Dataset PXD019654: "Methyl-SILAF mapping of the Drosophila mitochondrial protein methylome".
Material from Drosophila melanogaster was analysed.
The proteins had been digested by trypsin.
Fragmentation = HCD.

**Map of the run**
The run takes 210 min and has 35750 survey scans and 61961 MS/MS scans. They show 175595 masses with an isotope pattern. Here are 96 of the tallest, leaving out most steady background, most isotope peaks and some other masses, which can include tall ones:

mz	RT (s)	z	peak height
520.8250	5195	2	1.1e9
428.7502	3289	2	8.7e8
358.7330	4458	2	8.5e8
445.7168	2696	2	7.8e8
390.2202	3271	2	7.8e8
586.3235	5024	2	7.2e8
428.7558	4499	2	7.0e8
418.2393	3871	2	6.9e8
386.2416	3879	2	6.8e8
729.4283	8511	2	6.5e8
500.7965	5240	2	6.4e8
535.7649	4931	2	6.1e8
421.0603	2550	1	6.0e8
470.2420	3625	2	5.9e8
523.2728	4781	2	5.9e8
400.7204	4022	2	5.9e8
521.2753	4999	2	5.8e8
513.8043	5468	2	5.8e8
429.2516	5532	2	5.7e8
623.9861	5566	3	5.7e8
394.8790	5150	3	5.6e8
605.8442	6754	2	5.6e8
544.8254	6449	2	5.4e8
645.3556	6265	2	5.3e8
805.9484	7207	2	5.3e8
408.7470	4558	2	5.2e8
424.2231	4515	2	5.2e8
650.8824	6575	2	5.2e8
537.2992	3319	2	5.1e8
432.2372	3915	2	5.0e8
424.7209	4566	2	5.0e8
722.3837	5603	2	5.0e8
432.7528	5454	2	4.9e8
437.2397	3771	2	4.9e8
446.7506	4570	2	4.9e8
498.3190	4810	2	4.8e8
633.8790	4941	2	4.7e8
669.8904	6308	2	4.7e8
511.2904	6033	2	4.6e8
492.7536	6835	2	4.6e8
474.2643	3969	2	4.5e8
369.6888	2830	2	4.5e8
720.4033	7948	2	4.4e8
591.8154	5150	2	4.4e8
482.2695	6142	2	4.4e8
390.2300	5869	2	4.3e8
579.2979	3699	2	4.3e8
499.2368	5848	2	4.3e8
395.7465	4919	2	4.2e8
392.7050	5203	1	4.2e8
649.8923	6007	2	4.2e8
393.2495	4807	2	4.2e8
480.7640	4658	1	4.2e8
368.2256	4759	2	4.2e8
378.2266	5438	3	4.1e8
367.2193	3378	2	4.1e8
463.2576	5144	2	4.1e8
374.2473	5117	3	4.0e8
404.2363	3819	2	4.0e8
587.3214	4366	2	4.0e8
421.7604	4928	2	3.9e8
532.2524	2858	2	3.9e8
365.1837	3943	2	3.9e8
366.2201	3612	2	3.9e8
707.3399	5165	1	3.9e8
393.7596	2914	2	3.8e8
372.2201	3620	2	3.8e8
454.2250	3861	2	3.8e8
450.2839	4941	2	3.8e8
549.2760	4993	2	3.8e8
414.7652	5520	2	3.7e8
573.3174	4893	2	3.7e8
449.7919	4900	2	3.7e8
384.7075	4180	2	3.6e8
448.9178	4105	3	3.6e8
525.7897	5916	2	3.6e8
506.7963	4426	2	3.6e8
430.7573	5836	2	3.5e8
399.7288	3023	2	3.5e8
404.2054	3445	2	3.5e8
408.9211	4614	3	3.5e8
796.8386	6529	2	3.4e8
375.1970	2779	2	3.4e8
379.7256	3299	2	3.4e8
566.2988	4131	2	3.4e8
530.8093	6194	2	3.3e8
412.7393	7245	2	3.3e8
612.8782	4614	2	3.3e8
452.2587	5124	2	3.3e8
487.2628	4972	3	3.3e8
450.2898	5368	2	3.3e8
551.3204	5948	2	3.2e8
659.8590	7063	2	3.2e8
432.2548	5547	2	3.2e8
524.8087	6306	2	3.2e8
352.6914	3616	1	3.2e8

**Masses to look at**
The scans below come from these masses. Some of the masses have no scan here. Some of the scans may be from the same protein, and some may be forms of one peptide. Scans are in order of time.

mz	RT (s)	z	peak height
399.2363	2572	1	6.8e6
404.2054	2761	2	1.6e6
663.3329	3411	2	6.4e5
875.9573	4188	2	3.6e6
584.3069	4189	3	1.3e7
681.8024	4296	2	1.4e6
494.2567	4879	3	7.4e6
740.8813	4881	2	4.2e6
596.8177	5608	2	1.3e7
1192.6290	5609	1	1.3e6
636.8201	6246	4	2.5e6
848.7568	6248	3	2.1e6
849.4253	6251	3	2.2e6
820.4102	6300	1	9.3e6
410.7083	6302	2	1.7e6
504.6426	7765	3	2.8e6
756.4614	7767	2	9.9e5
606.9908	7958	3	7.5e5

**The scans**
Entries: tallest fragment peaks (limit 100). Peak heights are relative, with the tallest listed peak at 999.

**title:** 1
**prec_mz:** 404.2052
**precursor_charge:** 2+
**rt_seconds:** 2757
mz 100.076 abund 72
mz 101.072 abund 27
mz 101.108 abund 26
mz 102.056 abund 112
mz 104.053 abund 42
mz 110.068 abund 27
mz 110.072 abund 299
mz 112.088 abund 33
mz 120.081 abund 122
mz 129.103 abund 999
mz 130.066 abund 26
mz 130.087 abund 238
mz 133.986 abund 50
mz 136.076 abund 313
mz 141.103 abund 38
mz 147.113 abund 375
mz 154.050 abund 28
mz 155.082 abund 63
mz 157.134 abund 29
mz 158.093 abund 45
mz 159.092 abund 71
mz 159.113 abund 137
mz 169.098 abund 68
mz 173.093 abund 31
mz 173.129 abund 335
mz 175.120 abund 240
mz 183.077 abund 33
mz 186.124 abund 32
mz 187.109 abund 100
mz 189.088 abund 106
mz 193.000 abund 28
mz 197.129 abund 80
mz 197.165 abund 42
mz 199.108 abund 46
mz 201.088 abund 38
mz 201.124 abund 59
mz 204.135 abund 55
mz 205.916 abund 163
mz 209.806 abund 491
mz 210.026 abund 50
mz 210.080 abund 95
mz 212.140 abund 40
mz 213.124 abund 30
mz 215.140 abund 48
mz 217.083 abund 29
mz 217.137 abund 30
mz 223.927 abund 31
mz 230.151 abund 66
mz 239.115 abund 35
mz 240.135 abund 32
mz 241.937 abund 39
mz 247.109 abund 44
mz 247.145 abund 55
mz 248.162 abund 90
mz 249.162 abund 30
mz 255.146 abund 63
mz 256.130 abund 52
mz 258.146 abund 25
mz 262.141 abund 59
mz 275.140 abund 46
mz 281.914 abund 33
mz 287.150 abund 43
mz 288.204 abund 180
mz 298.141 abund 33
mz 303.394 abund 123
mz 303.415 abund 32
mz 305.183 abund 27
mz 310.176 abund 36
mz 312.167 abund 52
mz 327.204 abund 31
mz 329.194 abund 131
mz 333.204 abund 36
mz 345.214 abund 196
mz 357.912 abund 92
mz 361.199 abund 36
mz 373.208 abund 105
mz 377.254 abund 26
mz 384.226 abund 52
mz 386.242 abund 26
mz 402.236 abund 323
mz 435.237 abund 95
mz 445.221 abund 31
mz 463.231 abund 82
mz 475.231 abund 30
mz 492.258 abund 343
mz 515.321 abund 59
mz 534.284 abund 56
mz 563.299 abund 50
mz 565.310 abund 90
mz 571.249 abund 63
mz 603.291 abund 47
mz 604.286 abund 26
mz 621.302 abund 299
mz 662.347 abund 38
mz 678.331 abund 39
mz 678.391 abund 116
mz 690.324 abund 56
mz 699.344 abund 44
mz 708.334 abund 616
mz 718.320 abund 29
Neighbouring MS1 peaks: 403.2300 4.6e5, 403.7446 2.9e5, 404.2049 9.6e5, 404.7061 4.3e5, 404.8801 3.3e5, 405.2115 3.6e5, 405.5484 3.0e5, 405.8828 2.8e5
What each peak is: {"175.120": "y1", "329.194": "y3", "492.258": "y4", "621.302": "y5", "708.334": "y6", "187.109": "b2", "158.093": "y1-NH3", "255.146": "y2-NH3", "312.167": "y3-NH3", "475.231": "y4-NH3", "603.291": "y5-H2O", "690.324": "y6-H2O", "169.098": "b2-H2O", "298.141": "b3-H2O", "159.113": "a2", "102.056": "Imm-E", "112.088": "Imm-R-NH3", "136.076": "Imm-Y"}
Ranked matches:
1. VSEYGPR - 99%
From: RE71283p (CG13390-RA, Q8SXX3)

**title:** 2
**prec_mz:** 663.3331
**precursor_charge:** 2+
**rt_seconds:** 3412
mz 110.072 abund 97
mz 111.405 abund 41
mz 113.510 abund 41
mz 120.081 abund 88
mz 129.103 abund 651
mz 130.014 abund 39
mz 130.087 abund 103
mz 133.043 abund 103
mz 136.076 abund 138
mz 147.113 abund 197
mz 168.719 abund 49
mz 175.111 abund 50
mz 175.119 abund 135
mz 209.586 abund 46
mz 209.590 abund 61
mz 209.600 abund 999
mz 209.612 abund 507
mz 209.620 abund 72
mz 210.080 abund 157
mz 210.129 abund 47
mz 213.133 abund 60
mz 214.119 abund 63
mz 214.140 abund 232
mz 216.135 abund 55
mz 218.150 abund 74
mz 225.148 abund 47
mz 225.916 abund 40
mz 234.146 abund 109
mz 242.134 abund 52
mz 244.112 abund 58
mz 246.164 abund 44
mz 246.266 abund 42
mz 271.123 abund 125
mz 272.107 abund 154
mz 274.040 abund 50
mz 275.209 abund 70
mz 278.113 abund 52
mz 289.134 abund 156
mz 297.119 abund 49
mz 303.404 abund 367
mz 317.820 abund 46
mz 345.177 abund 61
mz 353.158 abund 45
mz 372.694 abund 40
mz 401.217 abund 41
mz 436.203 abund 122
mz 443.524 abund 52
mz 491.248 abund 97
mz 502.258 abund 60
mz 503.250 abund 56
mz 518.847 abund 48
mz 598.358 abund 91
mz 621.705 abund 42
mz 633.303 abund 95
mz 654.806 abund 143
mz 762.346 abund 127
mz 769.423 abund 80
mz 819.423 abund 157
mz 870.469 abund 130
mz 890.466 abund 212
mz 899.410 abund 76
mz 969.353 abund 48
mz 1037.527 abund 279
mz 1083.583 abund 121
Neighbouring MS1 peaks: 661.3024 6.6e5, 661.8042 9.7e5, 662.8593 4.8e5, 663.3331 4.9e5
What each peak is: {"147.113": "y1", "234.146": "y2", "491.248": "y4", "819.423": "y7", "890.466": "y8", "1037.527": "y9", "289.134": "b2", "436.203": "b3", "129.103": "y1-H2O", "130.087": "y1-NH3", "216.135": "y2-H2O", "345.177": "y3-H2O", "271.123": "b2-H2O", "272.107": "b2-NH3", "353.158": "b6-NH3 2+", "133.043": "a1", "120.081": "Imm-F"}
Ranked matches:
1. C[Carbamidomethyl]KFASQIQESK - 99%
From: Mitochondrial import receptor subunit TOM40 homolog 1 (Tom40, Q9U4L6)
Probable co-eluting peptide: EQGLHEMTPER (2+, m/z 663.81): y1 175.119, y3 401.217, y5 633.303, y6 762.346, y7 899.410

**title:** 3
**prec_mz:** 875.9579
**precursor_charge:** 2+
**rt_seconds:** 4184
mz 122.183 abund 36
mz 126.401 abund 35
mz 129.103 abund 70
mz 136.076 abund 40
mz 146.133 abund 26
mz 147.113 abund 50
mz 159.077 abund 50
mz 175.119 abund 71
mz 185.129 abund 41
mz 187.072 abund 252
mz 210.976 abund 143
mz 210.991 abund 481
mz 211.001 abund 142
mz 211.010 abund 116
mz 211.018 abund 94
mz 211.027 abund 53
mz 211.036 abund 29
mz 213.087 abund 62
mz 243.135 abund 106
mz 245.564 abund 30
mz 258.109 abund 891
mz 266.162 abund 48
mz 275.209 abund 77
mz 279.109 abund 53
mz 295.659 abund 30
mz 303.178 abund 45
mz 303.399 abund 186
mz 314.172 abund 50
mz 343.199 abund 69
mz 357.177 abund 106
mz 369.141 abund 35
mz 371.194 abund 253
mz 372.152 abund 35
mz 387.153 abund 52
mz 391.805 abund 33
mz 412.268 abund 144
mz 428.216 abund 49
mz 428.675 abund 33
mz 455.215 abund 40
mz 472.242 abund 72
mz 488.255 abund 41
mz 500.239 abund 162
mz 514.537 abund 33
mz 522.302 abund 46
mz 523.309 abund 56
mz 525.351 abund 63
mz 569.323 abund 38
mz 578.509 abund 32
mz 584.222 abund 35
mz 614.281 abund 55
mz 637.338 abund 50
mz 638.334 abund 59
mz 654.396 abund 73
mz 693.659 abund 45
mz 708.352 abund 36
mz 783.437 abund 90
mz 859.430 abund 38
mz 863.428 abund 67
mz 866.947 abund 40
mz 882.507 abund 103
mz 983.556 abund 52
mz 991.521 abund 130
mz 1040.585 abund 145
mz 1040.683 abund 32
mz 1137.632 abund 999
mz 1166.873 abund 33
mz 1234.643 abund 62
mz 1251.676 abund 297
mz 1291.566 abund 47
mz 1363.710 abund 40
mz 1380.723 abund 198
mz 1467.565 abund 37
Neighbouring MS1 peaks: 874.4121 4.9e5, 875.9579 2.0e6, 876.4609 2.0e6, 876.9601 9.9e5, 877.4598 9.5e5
What each peak is: {"147.113": "y1", "275.209": "y2", "412.268": "y3", "525.351": "y4", "654.396": "y5", "783.437": "y6", "882.507": "y7", "983.556": "y8", "1040.585": "y9", "1137.632": "y10", "569.323": "y10 2+", "1251.676": "y11", "1380.723": "y12", "187.072": "b2", "258.109": "b3", "371.194": "b4", "500.239": "b5", "614.281": "b6", "129.103": "y1-H2O", "1234.643": "y11-NH3", "159.077": "a2", "343.199": "a4", "472.242": "a5", "866.947": "precursor-H2O 2+", "185.129": "internal-AL", "243.135": "internal-LE", "266.162": "internal-HK", "314.172": "internal-ALE", "357.177": "internal-LEN", "428.216": "internal-ALEN"}
Ranked matches:
1. DAALENPGTVEELHKK - 99%
From: Mitochondrial import receptor subunit TOM40 homolog 1 (Tom40, Q9U4L6)

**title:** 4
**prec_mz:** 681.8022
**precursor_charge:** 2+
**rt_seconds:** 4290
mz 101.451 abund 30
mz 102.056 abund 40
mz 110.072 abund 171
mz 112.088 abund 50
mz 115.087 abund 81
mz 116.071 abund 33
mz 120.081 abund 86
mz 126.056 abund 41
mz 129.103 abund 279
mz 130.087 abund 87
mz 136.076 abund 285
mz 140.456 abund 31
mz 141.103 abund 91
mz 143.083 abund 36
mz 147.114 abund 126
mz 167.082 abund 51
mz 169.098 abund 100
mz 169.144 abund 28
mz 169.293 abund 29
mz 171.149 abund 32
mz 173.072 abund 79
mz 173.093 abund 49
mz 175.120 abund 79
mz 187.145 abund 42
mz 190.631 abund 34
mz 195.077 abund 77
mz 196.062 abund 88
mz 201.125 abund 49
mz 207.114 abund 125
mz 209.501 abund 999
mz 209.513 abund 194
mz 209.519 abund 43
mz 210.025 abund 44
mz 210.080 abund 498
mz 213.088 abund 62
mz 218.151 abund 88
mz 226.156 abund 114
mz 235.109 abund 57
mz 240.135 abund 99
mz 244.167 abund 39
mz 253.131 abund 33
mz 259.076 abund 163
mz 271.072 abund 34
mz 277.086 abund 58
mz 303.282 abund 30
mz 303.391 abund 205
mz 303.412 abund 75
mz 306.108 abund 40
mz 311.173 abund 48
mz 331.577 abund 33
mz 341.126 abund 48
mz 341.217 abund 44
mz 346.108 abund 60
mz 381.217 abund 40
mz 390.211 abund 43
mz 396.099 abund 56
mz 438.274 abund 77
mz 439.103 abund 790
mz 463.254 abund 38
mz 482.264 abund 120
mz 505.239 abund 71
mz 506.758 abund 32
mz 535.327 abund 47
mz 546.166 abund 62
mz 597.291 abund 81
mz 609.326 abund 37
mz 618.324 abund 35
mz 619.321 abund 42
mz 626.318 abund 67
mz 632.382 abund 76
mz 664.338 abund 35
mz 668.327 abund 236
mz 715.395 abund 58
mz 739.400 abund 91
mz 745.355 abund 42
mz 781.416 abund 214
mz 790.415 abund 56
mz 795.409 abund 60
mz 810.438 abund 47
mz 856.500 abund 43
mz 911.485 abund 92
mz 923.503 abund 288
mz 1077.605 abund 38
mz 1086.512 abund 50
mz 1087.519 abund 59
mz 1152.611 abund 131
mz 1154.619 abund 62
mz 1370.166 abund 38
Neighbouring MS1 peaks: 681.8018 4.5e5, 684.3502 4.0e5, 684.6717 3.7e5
What each peak is: no assignments
Ranked matches: no reliable match

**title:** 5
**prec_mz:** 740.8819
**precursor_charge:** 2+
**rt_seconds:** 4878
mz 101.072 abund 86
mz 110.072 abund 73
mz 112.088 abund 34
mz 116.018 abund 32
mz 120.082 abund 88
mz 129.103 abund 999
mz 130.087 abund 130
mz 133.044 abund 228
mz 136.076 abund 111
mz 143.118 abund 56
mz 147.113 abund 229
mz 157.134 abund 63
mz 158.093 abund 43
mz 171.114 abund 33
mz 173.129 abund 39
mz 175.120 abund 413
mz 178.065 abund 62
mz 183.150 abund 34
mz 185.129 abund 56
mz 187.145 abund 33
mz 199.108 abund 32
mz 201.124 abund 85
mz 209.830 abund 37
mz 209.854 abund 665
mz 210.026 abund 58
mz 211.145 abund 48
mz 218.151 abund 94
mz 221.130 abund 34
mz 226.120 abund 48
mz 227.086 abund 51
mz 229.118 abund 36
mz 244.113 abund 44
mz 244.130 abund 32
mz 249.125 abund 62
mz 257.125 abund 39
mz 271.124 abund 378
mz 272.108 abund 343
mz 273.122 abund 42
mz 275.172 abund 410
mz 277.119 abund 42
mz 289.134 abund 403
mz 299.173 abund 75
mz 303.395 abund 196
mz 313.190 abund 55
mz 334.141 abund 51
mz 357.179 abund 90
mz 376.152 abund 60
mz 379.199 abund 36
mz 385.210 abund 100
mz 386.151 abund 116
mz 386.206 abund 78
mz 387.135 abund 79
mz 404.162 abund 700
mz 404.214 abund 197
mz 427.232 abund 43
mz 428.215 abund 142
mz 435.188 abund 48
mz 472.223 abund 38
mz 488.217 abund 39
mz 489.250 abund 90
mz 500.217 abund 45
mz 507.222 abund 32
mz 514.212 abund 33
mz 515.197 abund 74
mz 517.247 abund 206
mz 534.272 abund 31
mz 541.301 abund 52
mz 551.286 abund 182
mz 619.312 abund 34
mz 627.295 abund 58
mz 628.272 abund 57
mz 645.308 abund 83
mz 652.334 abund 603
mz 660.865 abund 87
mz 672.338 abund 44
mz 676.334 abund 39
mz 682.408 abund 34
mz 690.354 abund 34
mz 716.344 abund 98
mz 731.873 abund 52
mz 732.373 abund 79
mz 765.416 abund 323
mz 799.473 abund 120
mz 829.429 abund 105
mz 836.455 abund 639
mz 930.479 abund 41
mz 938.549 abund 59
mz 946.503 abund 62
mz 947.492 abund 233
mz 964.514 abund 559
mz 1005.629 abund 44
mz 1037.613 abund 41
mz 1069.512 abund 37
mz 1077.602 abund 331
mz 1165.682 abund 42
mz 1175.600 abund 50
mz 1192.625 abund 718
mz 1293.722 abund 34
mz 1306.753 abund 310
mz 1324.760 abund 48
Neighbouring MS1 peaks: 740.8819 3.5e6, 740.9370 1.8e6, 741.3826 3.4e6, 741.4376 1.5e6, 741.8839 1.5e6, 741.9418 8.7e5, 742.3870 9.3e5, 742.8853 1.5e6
What each peak is: {"147.113": "y1", "218.151": "y2", "275.172": "y3", "404.214": "y4", "551.286": "y5", "652.334": "y6", "765.416": "y7", "836.455": "y8", "964.514": "y9", "1077.602": "y10", "1192.625": "y11", "660.865": "y12 2+", "289.134": "b2", "404.162": "b3", "517.247": "b4", "645.308": "b5", "716.344": "b6", "829.429": "b7", "930.479": "b8", "129.103": "y1-H2O", "130.087": "y1-NH3", "201.124": "y2-NH3", "386.206": "y4-H2O", "946.503": "y9-H2O", "947.492": "y9-NH3", "1175.600": "y11-NH3", "271.124": "b2-H2O", "272.108": "b2-NH3", "386.151": "b3-H2O", "387.135": "b3-NH3", "500.217": "b4-NH3", "627.295": "b5-H2O", "133.044": "a1", "489.250": "a4", "731.873": "precursor-H2O 2+", "732.373": "precursor-NH3 2+", "157.134": "internal-AI-CO", "185.129": "internal-AI", "221.130": "internal-TF-CO", "229.118": "internal-DI", "244.130": "internal-KD", "249.125": "internal-TF", "277.119": "internal-FE", "313.190": "internal-IQA", "334.141": "internal-FEG", "357.179": "internal-DIQ", "428.215": "internal-DIQA", "435.188": "internal-TFEG", "101.072": "Imm-Q", "120.082": "Imm-F"}
Ranked matches:
1. C[Carbamidomethyl]KDIQAITFEGAK - 99%
From: Mitochondrial import receptor subunit TOM40 homolog 1 (Tom40, Q9U4L6)

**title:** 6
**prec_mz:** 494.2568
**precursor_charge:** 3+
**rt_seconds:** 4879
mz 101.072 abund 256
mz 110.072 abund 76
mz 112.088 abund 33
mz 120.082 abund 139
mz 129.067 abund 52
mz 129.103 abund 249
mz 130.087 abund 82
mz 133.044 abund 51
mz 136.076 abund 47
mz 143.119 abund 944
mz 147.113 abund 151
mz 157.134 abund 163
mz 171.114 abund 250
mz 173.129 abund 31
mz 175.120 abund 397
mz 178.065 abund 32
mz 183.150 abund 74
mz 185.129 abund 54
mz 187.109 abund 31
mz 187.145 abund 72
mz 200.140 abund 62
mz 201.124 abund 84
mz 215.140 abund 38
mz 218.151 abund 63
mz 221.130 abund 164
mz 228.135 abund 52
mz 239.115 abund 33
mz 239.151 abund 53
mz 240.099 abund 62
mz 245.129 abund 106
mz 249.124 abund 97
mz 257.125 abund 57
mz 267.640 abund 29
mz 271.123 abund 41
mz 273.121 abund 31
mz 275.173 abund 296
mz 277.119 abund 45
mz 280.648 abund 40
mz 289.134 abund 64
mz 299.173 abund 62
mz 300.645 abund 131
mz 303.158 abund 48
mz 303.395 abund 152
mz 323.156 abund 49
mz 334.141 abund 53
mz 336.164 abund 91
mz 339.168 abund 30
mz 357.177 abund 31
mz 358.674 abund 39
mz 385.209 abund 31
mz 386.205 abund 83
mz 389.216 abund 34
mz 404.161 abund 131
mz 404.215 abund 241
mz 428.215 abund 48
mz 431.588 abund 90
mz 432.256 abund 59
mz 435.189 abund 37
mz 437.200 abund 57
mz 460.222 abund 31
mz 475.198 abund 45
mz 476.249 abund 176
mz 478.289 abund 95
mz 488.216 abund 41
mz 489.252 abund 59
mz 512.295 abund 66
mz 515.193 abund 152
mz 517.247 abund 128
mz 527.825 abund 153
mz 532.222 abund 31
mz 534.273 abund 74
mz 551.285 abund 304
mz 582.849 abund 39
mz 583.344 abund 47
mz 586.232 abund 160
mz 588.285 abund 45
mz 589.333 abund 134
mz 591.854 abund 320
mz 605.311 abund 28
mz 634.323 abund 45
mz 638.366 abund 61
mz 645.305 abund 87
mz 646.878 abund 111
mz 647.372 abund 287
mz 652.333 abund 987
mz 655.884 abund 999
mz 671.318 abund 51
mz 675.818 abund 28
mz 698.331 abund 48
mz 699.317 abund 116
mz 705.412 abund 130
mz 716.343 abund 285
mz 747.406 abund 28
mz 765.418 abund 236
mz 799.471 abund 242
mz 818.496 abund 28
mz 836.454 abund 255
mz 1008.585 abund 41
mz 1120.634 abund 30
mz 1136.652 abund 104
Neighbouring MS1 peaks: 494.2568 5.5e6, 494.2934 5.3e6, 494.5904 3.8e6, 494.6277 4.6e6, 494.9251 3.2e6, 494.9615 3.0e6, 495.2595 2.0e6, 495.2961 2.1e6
The same neutral mass as scan 5, at another charge and at about the same time. Recurring here: that scan's y1, y2, y3, y4, y5, y6, y7 and y8.
What each peak is: {"147.113": "y1", "218.151": "y2", "275.173": "y3", "404.215": "y4", "551.285": "y5", "652.333": "y6", "765.418": "y7", "836.454": "y8", "289.134": "b2", "404.161": "b3", "517.247": "b4", "645.305": "b5", "323.156": "b5 2+", "716.343": "b6", "358.674": "b6 2+", "129.103": "y1-H2O", "130.087": "y1-NH3", "200.140": "y2-H2O", "201.124": "y2-NH3", "386.205": "y4-H2O", "634.323": "y6-H2O", "747.406": "y7-H2O", "271.123": "b2-H2O", "698.331": "b6-H2O", "699.317": "b6-NH3", "133.044": "a1", "489.252": "a4", "334.141": "internal-FEG", "357.177": "internal-DIQ", "428.215": "internal-DIQA", "435.189": "internal-TFEG", "101.072": "Imm-Q", "120.082": "Imm-F"}
Ranked matches:
1. C[Carbamidomethyl]KDIQAITFEGAK - 99%
From: Mitochondrial import receptor subunit TOM40 homolog 1 (Tom40, Q9U4L6)

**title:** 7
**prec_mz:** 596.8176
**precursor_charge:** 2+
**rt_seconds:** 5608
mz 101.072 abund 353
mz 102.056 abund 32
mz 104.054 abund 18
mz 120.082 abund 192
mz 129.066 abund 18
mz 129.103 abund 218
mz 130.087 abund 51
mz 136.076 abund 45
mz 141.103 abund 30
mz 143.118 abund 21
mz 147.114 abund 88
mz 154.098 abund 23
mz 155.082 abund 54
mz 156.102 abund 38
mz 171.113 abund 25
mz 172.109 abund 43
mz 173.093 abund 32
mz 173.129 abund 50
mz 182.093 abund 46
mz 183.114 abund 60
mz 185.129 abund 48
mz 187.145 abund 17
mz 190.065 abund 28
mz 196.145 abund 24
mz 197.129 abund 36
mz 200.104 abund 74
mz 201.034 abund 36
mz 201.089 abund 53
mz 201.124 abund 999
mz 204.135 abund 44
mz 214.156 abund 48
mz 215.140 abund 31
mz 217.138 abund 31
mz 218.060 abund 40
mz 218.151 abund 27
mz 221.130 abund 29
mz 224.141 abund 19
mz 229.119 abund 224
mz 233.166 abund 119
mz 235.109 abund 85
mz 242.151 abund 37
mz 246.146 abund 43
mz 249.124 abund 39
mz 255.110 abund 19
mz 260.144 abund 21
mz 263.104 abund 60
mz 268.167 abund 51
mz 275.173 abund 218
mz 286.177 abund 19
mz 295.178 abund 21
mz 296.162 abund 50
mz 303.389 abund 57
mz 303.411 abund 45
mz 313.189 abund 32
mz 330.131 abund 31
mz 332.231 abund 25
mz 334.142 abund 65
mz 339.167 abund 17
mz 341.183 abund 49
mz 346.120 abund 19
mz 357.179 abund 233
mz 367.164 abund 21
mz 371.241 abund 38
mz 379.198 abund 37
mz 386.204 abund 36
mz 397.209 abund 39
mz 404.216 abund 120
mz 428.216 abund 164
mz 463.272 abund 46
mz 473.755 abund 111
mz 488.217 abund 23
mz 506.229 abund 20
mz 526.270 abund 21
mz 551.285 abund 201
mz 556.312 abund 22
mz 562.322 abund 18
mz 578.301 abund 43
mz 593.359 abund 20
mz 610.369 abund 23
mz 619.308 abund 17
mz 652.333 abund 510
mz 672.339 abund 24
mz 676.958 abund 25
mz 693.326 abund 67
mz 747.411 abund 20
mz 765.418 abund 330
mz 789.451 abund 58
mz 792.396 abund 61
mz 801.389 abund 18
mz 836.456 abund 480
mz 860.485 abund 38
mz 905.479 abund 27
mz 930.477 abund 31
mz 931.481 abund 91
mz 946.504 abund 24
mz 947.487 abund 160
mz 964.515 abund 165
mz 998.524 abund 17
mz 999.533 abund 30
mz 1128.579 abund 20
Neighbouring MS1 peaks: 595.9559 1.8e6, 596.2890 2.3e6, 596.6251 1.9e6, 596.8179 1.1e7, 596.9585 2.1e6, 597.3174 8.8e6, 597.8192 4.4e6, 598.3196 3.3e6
Against scan 6, the neutral mass is about 288.13 Da lighter. The peaks in common include scan 6's y1, y2, y3, y4, y5, y6, y7 and y8. Shifted by that mass: that scan's b4 to 229.119 (b2 here), b5 to 357.179 (b3 here), b6 to 428.216 (b4 here).
What each peak is: {"147.114": "y1", "218.151": "y2", "275.173": "y3", "404.216": "y4", "551.285": "y5", "652.333": "y6", "765.418": "y7", "836.456": "y8", "964.515": "y9", "229.119": "b2", "357.179": "b3", "428.216": "b4", "129.103": "y1-H2O", "130.087": "y1-NH3", "386.204": "y4-H2O", "747.411": "y7-H2O", "946.504": "y9-H2O", "947.487": "y9-NH3", "473.755": "y9-H2O 2+", "339.167": "b3-H2O", "201.124": "a2", "129.066": "internal-GA", "172.109": "internal-QA-CO", "185.129": "internal-AI", "187.145": "internal-IT-CO", "197.129": "internal-IT-H2O", "200.104": "internal-QA", "214.156": "internal-IQ-CO", "215.140": "internal-IT", "221.130": "internal-TF-CO", "242.151": "internal-IQ", "249.124": "internal-TF", "268.167": "internal-AIT-H2O", "286.177": "internal-AIT", "313.189": "internal-IQA", "334.142": "internal-FEG", "101.072": "Imm-Q", "102.056": "Imm-E", "120.082": "Imm-F"}
Ranked matches:
1. DIQAITFEGAK - 99%
From: Mitochondrial import receptor subunit TOM40 homolog 1 (Tom40, Q9U4L6)

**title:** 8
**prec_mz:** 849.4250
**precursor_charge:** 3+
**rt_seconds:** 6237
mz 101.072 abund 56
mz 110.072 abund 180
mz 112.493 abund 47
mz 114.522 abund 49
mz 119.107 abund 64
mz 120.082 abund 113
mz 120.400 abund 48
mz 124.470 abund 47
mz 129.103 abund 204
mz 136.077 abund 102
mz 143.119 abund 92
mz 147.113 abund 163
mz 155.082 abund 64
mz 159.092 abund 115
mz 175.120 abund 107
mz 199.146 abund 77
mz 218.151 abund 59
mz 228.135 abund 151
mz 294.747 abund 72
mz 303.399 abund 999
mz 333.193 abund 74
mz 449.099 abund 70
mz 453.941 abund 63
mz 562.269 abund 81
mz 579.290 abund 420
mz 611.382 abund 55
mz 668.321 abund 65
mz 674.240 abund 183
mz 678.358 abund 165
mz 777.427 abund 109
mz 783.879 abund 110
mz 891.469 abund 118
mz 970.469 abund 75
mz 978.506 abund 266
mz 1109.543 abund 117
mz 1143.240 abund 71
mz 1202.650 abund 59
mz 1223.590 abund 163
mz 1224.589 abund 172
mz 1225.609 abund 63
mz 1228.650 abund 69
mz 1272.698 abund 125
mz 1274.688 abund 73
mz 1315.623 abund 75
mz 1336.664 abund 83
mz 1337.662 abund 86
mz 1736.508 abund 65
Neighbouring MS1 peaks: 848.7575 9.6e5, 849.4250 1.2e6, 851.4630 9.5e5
What each peak is: {"175.120": "y1", "579.290": "y5", "678.358": "y6", "777.427": "y7", "891.469": "y8", "978.506": "y9", "1109.543": "y10", "1223.590": "y11", "1336.664": "y12", "970.469": "b9", "783.879": "b14 2+", "562.269": "y5-NH3", "143.119": "a2", "101.072": "Imm-Q", "110.072": "Imm-H", "120.082": "Imm-F", "136.077": "Imm-Y", "1224.589": "y11 13C", "1337.662": "y12 13C"}
Ranked matches:
1. GLSNHFQVSHTINMSNVVPSGYR at M+2 - 90%
From: Mitochondrial import receptor subunit TOM40 homolog 1 (Tom40, Q9U4L6)

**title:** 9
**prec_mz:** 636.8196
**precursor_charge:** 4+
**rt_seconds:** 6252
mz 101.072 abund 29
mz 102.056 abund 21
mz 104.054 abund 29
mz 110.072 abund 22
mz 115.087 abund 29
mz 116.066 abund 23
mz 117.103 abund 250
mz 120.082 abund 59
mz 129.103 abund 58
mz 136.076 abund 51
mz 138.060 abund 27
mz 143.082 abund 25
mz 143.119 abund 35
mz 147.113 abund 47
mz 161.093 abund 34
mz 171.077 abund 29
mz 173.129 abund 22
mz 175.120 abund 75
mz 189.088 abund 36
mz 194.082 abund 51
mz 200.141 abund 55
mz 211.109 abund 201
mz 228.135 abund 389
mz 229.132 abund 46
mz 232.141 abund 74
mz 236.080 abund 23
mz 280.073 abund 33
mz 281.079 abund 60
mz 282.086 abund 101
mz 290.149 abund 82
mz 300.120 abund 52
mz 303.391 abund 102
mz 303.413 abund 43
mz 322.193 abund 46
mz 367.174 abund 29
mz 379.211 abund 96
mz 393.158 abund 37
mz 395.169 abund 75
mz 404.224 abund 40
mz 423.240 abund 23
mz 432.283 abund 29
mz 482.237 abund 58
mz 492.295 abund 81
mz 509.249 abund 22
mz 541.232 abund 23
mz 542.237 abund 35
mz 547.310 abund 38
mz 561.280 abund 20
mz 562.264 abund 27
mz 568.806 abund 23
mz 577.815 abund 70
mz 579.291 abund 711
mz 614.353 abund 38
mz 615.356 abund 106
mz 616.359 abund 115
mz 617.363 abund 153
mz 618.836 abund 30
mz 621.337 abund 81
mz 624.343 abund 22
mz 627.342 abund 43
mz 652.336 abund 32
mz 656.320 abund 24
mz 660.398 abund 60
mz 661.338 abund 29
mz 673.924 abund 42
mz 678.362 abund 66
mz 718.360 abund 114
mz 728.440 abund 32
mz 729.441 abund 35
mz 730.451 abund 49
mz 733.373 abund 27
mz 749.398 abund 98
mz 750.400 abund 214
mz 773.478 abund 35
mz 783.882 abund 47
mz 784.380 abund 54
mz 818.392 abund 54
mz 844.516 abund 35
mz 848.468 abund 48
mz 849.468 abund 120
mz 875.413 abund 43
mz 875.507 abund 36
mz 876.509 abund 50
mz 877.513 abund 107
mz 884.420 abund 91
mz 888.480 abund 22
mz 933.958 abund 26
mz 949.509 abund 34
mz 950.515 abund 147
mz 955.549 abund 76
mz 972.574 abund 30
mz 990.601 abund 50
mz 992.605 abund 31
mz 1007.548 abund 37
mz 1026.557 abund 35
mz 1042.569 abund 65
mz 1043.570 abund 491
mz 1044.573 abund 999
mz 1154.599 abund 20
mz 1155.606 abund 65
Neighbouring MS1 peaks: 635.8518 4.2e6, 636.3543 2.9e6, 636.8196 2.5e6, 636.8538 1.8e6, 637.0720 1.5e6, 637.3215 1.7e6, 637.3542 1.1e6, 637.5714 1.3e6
What each peak is: {"175.120": "y1", "482.237": "y4", "579.291": "y5", "290.149": "y5 2+", "678.362": "y6", "509.249": "b5", "656.320": "b6", "784.380": "b7", "661.338": "b12 2+", "718.360": "b13 2+", "783.882": "b14 2+", "884.420": "b16 2+", "933.958": "b17 2+", "561.280": "y5-H2O", "562.264": "y5-NH3", "652.336": "b12-H2O 2+", "818.392": "b15-H2O 2+", "875.413": "b16-H2O 2+", "143.119": "a2", "101.072": "Imm-Q", "104.054": "Imm-M", "110.072": "Imm-H", "120.082": "Imm-F", "136.076": "Imm-Y"}
Ranked matches:
1. GLSNHFQVSHTINMSNVVPSGYR - 99%
From: Mitochondrial import receptor subunit TOM40 homolog 1 (Tom40, Q9U4L6)

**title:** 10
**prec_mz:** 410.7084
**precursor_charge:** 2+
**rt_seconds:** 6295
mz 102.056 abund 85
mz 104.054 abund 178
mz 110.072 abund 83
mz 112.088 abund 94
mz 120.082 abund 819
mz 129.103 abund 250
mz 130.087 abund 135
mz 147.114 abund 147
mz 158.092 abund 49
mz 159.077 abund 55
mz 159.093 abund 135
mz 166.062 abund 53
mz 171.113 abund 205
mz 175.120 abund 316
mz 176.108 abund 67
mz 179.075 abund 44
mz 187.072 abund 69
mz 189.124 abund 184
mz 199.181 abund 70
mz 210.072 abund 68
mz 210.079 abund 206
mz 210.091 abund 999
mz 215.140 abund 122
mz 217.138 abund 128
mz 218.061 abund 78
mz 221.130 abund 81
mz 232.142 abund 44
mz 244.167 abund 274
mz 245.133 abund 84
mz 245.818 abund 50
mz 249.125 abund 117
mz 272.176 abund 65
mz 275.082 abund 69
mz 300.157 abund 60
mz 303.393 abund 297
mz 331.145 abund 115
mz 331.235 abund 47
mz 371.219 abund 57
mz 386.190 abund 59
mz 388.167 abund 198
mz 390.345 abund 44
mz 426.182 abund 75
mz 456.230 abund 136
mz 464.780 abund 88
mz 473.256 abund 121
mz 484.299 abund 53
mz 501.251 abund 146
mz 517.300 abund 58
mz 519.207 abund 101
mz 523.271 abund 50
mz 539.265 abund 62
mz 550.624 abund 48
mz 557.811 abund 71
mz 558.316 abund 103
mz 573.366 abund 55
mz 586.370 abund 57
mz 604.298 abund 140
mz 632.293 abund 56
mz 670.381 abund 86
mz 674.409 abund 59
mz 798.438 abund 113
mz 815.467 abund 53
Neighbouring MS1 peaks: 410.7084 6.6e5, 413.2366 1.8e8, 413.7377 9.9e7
What each peak is: {"189.124": "y2", "171.113": "b2", "331.145": "b3", "388.167": "b4", "501.251": "b5", "632.293": "b6", "473.256": "a5", "604.298": "a6", "104.054": "Imm-M"}
Ranked matches:
1. LGC[Carbamidomethyl]GLMIG - 90%
From: Mitochondrial import receptor subunit TOM40 homolog 1 (Tom40, Q9U4L6) (or a close relative)

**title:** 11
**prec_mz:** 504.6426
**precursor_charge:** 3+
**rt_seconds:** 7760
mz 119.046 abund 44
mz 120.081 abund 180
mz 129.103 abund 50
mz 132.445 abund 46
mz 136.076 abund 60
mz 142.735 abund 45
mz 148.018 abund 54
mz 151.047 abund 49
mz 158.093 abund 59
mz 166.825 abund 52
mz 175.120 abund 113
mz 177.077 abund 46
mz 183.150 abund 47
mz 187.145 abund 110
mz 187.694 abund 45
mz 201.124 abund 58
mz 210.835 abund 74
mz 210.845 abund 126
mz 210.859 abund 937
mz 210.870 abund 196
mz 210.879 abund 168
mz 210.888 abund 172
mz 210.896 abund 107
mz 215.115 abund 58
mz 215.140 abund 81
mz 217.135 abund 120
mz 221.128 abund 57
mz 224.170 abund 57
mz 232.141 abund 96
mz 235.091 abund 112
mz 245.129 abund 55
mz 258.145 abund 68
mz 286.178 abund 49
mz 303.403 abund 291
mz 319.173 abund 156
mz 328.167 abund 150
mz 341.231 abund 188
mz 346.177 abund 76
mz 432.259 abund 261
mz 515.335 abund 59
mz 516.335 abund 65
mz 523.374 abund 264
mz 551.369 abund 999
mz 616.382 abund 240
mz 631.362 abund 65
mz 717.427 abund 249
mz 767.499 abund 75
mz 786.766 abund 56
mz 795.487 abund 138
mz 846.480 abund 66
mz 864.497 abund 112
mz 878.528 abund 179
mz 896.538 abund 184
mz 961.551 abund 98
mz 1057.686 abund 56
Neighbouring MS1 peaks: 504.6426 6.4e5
What each peak is: {"175.120": "y1", "232.141": "y2", "319.173": "y3", "432.259": "y4", "616.382": "y6", "717.427": "y7", "864.497": "y8", "961.551": "y9", "341.231": "b3", "551.369": "b5", "795.487": "b7", "896.538": "b8", "158.093": "y1-NH3", "215.115": "y2-NH3", "846.480": "y8-H2O", "878.528": "b8-H2O", "523.374": "a5", "767.499": "a7", "187.145": "internal-TL-CO", "201.124": "internal-LS", "215.140": "internal-TL", "217.135": "internal-PF-CO", "245.129": "internal-PF", "258.145": "internal-LSG", "286.178": "internal-TLA", "328.167": "internal-PFT-H2O", "346.177": "internal-PFT", "120.081": "Imm-F"}
Ranked matches:
1. RLAPLPFTLALSGR - 99%
From: Mitochondrial import receptor subunit TOM40 homolog 1 (Tom40, Q9U4L6)

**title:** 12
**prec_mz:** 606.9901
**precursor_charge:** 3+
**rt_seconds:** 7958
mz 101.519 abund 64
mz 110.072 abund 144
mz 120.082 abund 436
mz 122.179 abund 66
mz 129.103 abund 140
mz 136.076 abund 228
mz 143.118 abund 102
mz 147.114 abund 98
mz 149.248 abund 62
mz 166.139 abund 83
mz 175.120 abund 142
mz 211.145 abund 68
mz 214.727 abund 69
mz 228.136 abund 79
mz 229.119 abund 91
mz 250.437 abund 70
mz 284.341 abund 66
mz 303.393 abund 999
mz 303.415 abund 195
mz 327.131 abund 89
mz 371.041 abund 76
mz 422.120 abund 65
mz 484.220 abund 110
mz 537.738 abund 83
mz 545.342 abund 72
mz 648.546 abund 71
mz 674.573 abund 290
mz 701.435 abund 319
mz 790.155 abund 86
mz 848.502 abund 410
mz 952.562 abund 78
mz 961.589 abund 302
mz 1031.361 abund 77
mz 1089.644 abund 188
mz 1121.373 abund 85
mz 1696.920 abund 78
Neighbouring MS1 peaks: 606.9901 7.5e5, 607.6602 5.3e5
What each peak is: {"175.120": "y1", "545.342": "y4", "701.435": "y6", "848.502": "y7", "961.589": "y8", "1089.644": "y9", "228.136": "b3", "120.082": "Imm-F"}
Ranked matches:
1. GGIDSNWQIFGVLEKR - 90%
From: Mitochondrial import receptor subunit TOM40 homolog 1 (Tom40, Q9U4L6)

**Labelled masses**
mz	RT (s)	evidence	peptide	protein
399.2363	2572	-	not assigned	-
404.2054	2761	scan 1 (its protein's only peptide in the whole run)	VSEYGPR	RE71283p (Q8SXX3) (rests on one peptide)
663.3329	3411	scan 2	C[Carbamidomethyl]KFASQIQESK	Tom40
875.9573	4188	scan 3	DAALENPGTVEELHKK	Tom40
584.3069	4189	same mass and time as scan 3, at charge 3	DAALENPGTVEELHKK	Tom40
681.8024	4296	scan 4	not assigned	-
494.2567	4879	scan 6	C[Carbamidomethyl]KDIQAITFEGAK	Tom40
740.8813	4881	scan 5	C[Carbamidomethyl]KDIQAITFEGAK	Tom40
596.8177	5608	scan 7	DIQAITFEGAK	Tom40
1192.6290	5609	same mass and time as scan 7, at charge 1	DIQAITFEGAK	Tom40
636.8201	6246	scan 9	GLSNHFQVSHTINMSNVVPSGYR	Tom40
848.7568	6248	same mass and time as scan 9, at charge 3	GLSNHFQVSHTINMSNVVPSGYR	Tom40
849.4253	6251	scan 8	GLSNHFQVSHTINMSNVVPSGYR at M+2	Tom40
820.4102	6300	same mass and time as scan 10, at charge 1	LGC[Carbamidomethyl]GLMIG	Tom40 (or a close relative)
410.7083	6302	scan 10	LGC[Carbamidomethyl]GLMIG	Tom40 (or a close relative)
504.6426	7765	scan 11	RLAPLPFTLALSGR	Tom40
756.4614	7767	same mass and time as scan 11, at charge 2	RLAPLPFTLALSGR	Tom40
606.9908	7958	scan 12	GGIDSNWQIFGVLEKR	Tom40

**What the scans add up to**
- Scans 2, 3, 5, 6, 7, 8, 9, 10, 11 and 12: 8 peptides of Mitochondrial import receptor subunit TOM40 homolog 1 (Tom40, Q9U4L6). These scans cover residues 54-82, 88-110, 154-164, 299-327 and 337-344 of its 344 residues. 1 of the peptides could also come from a close relative.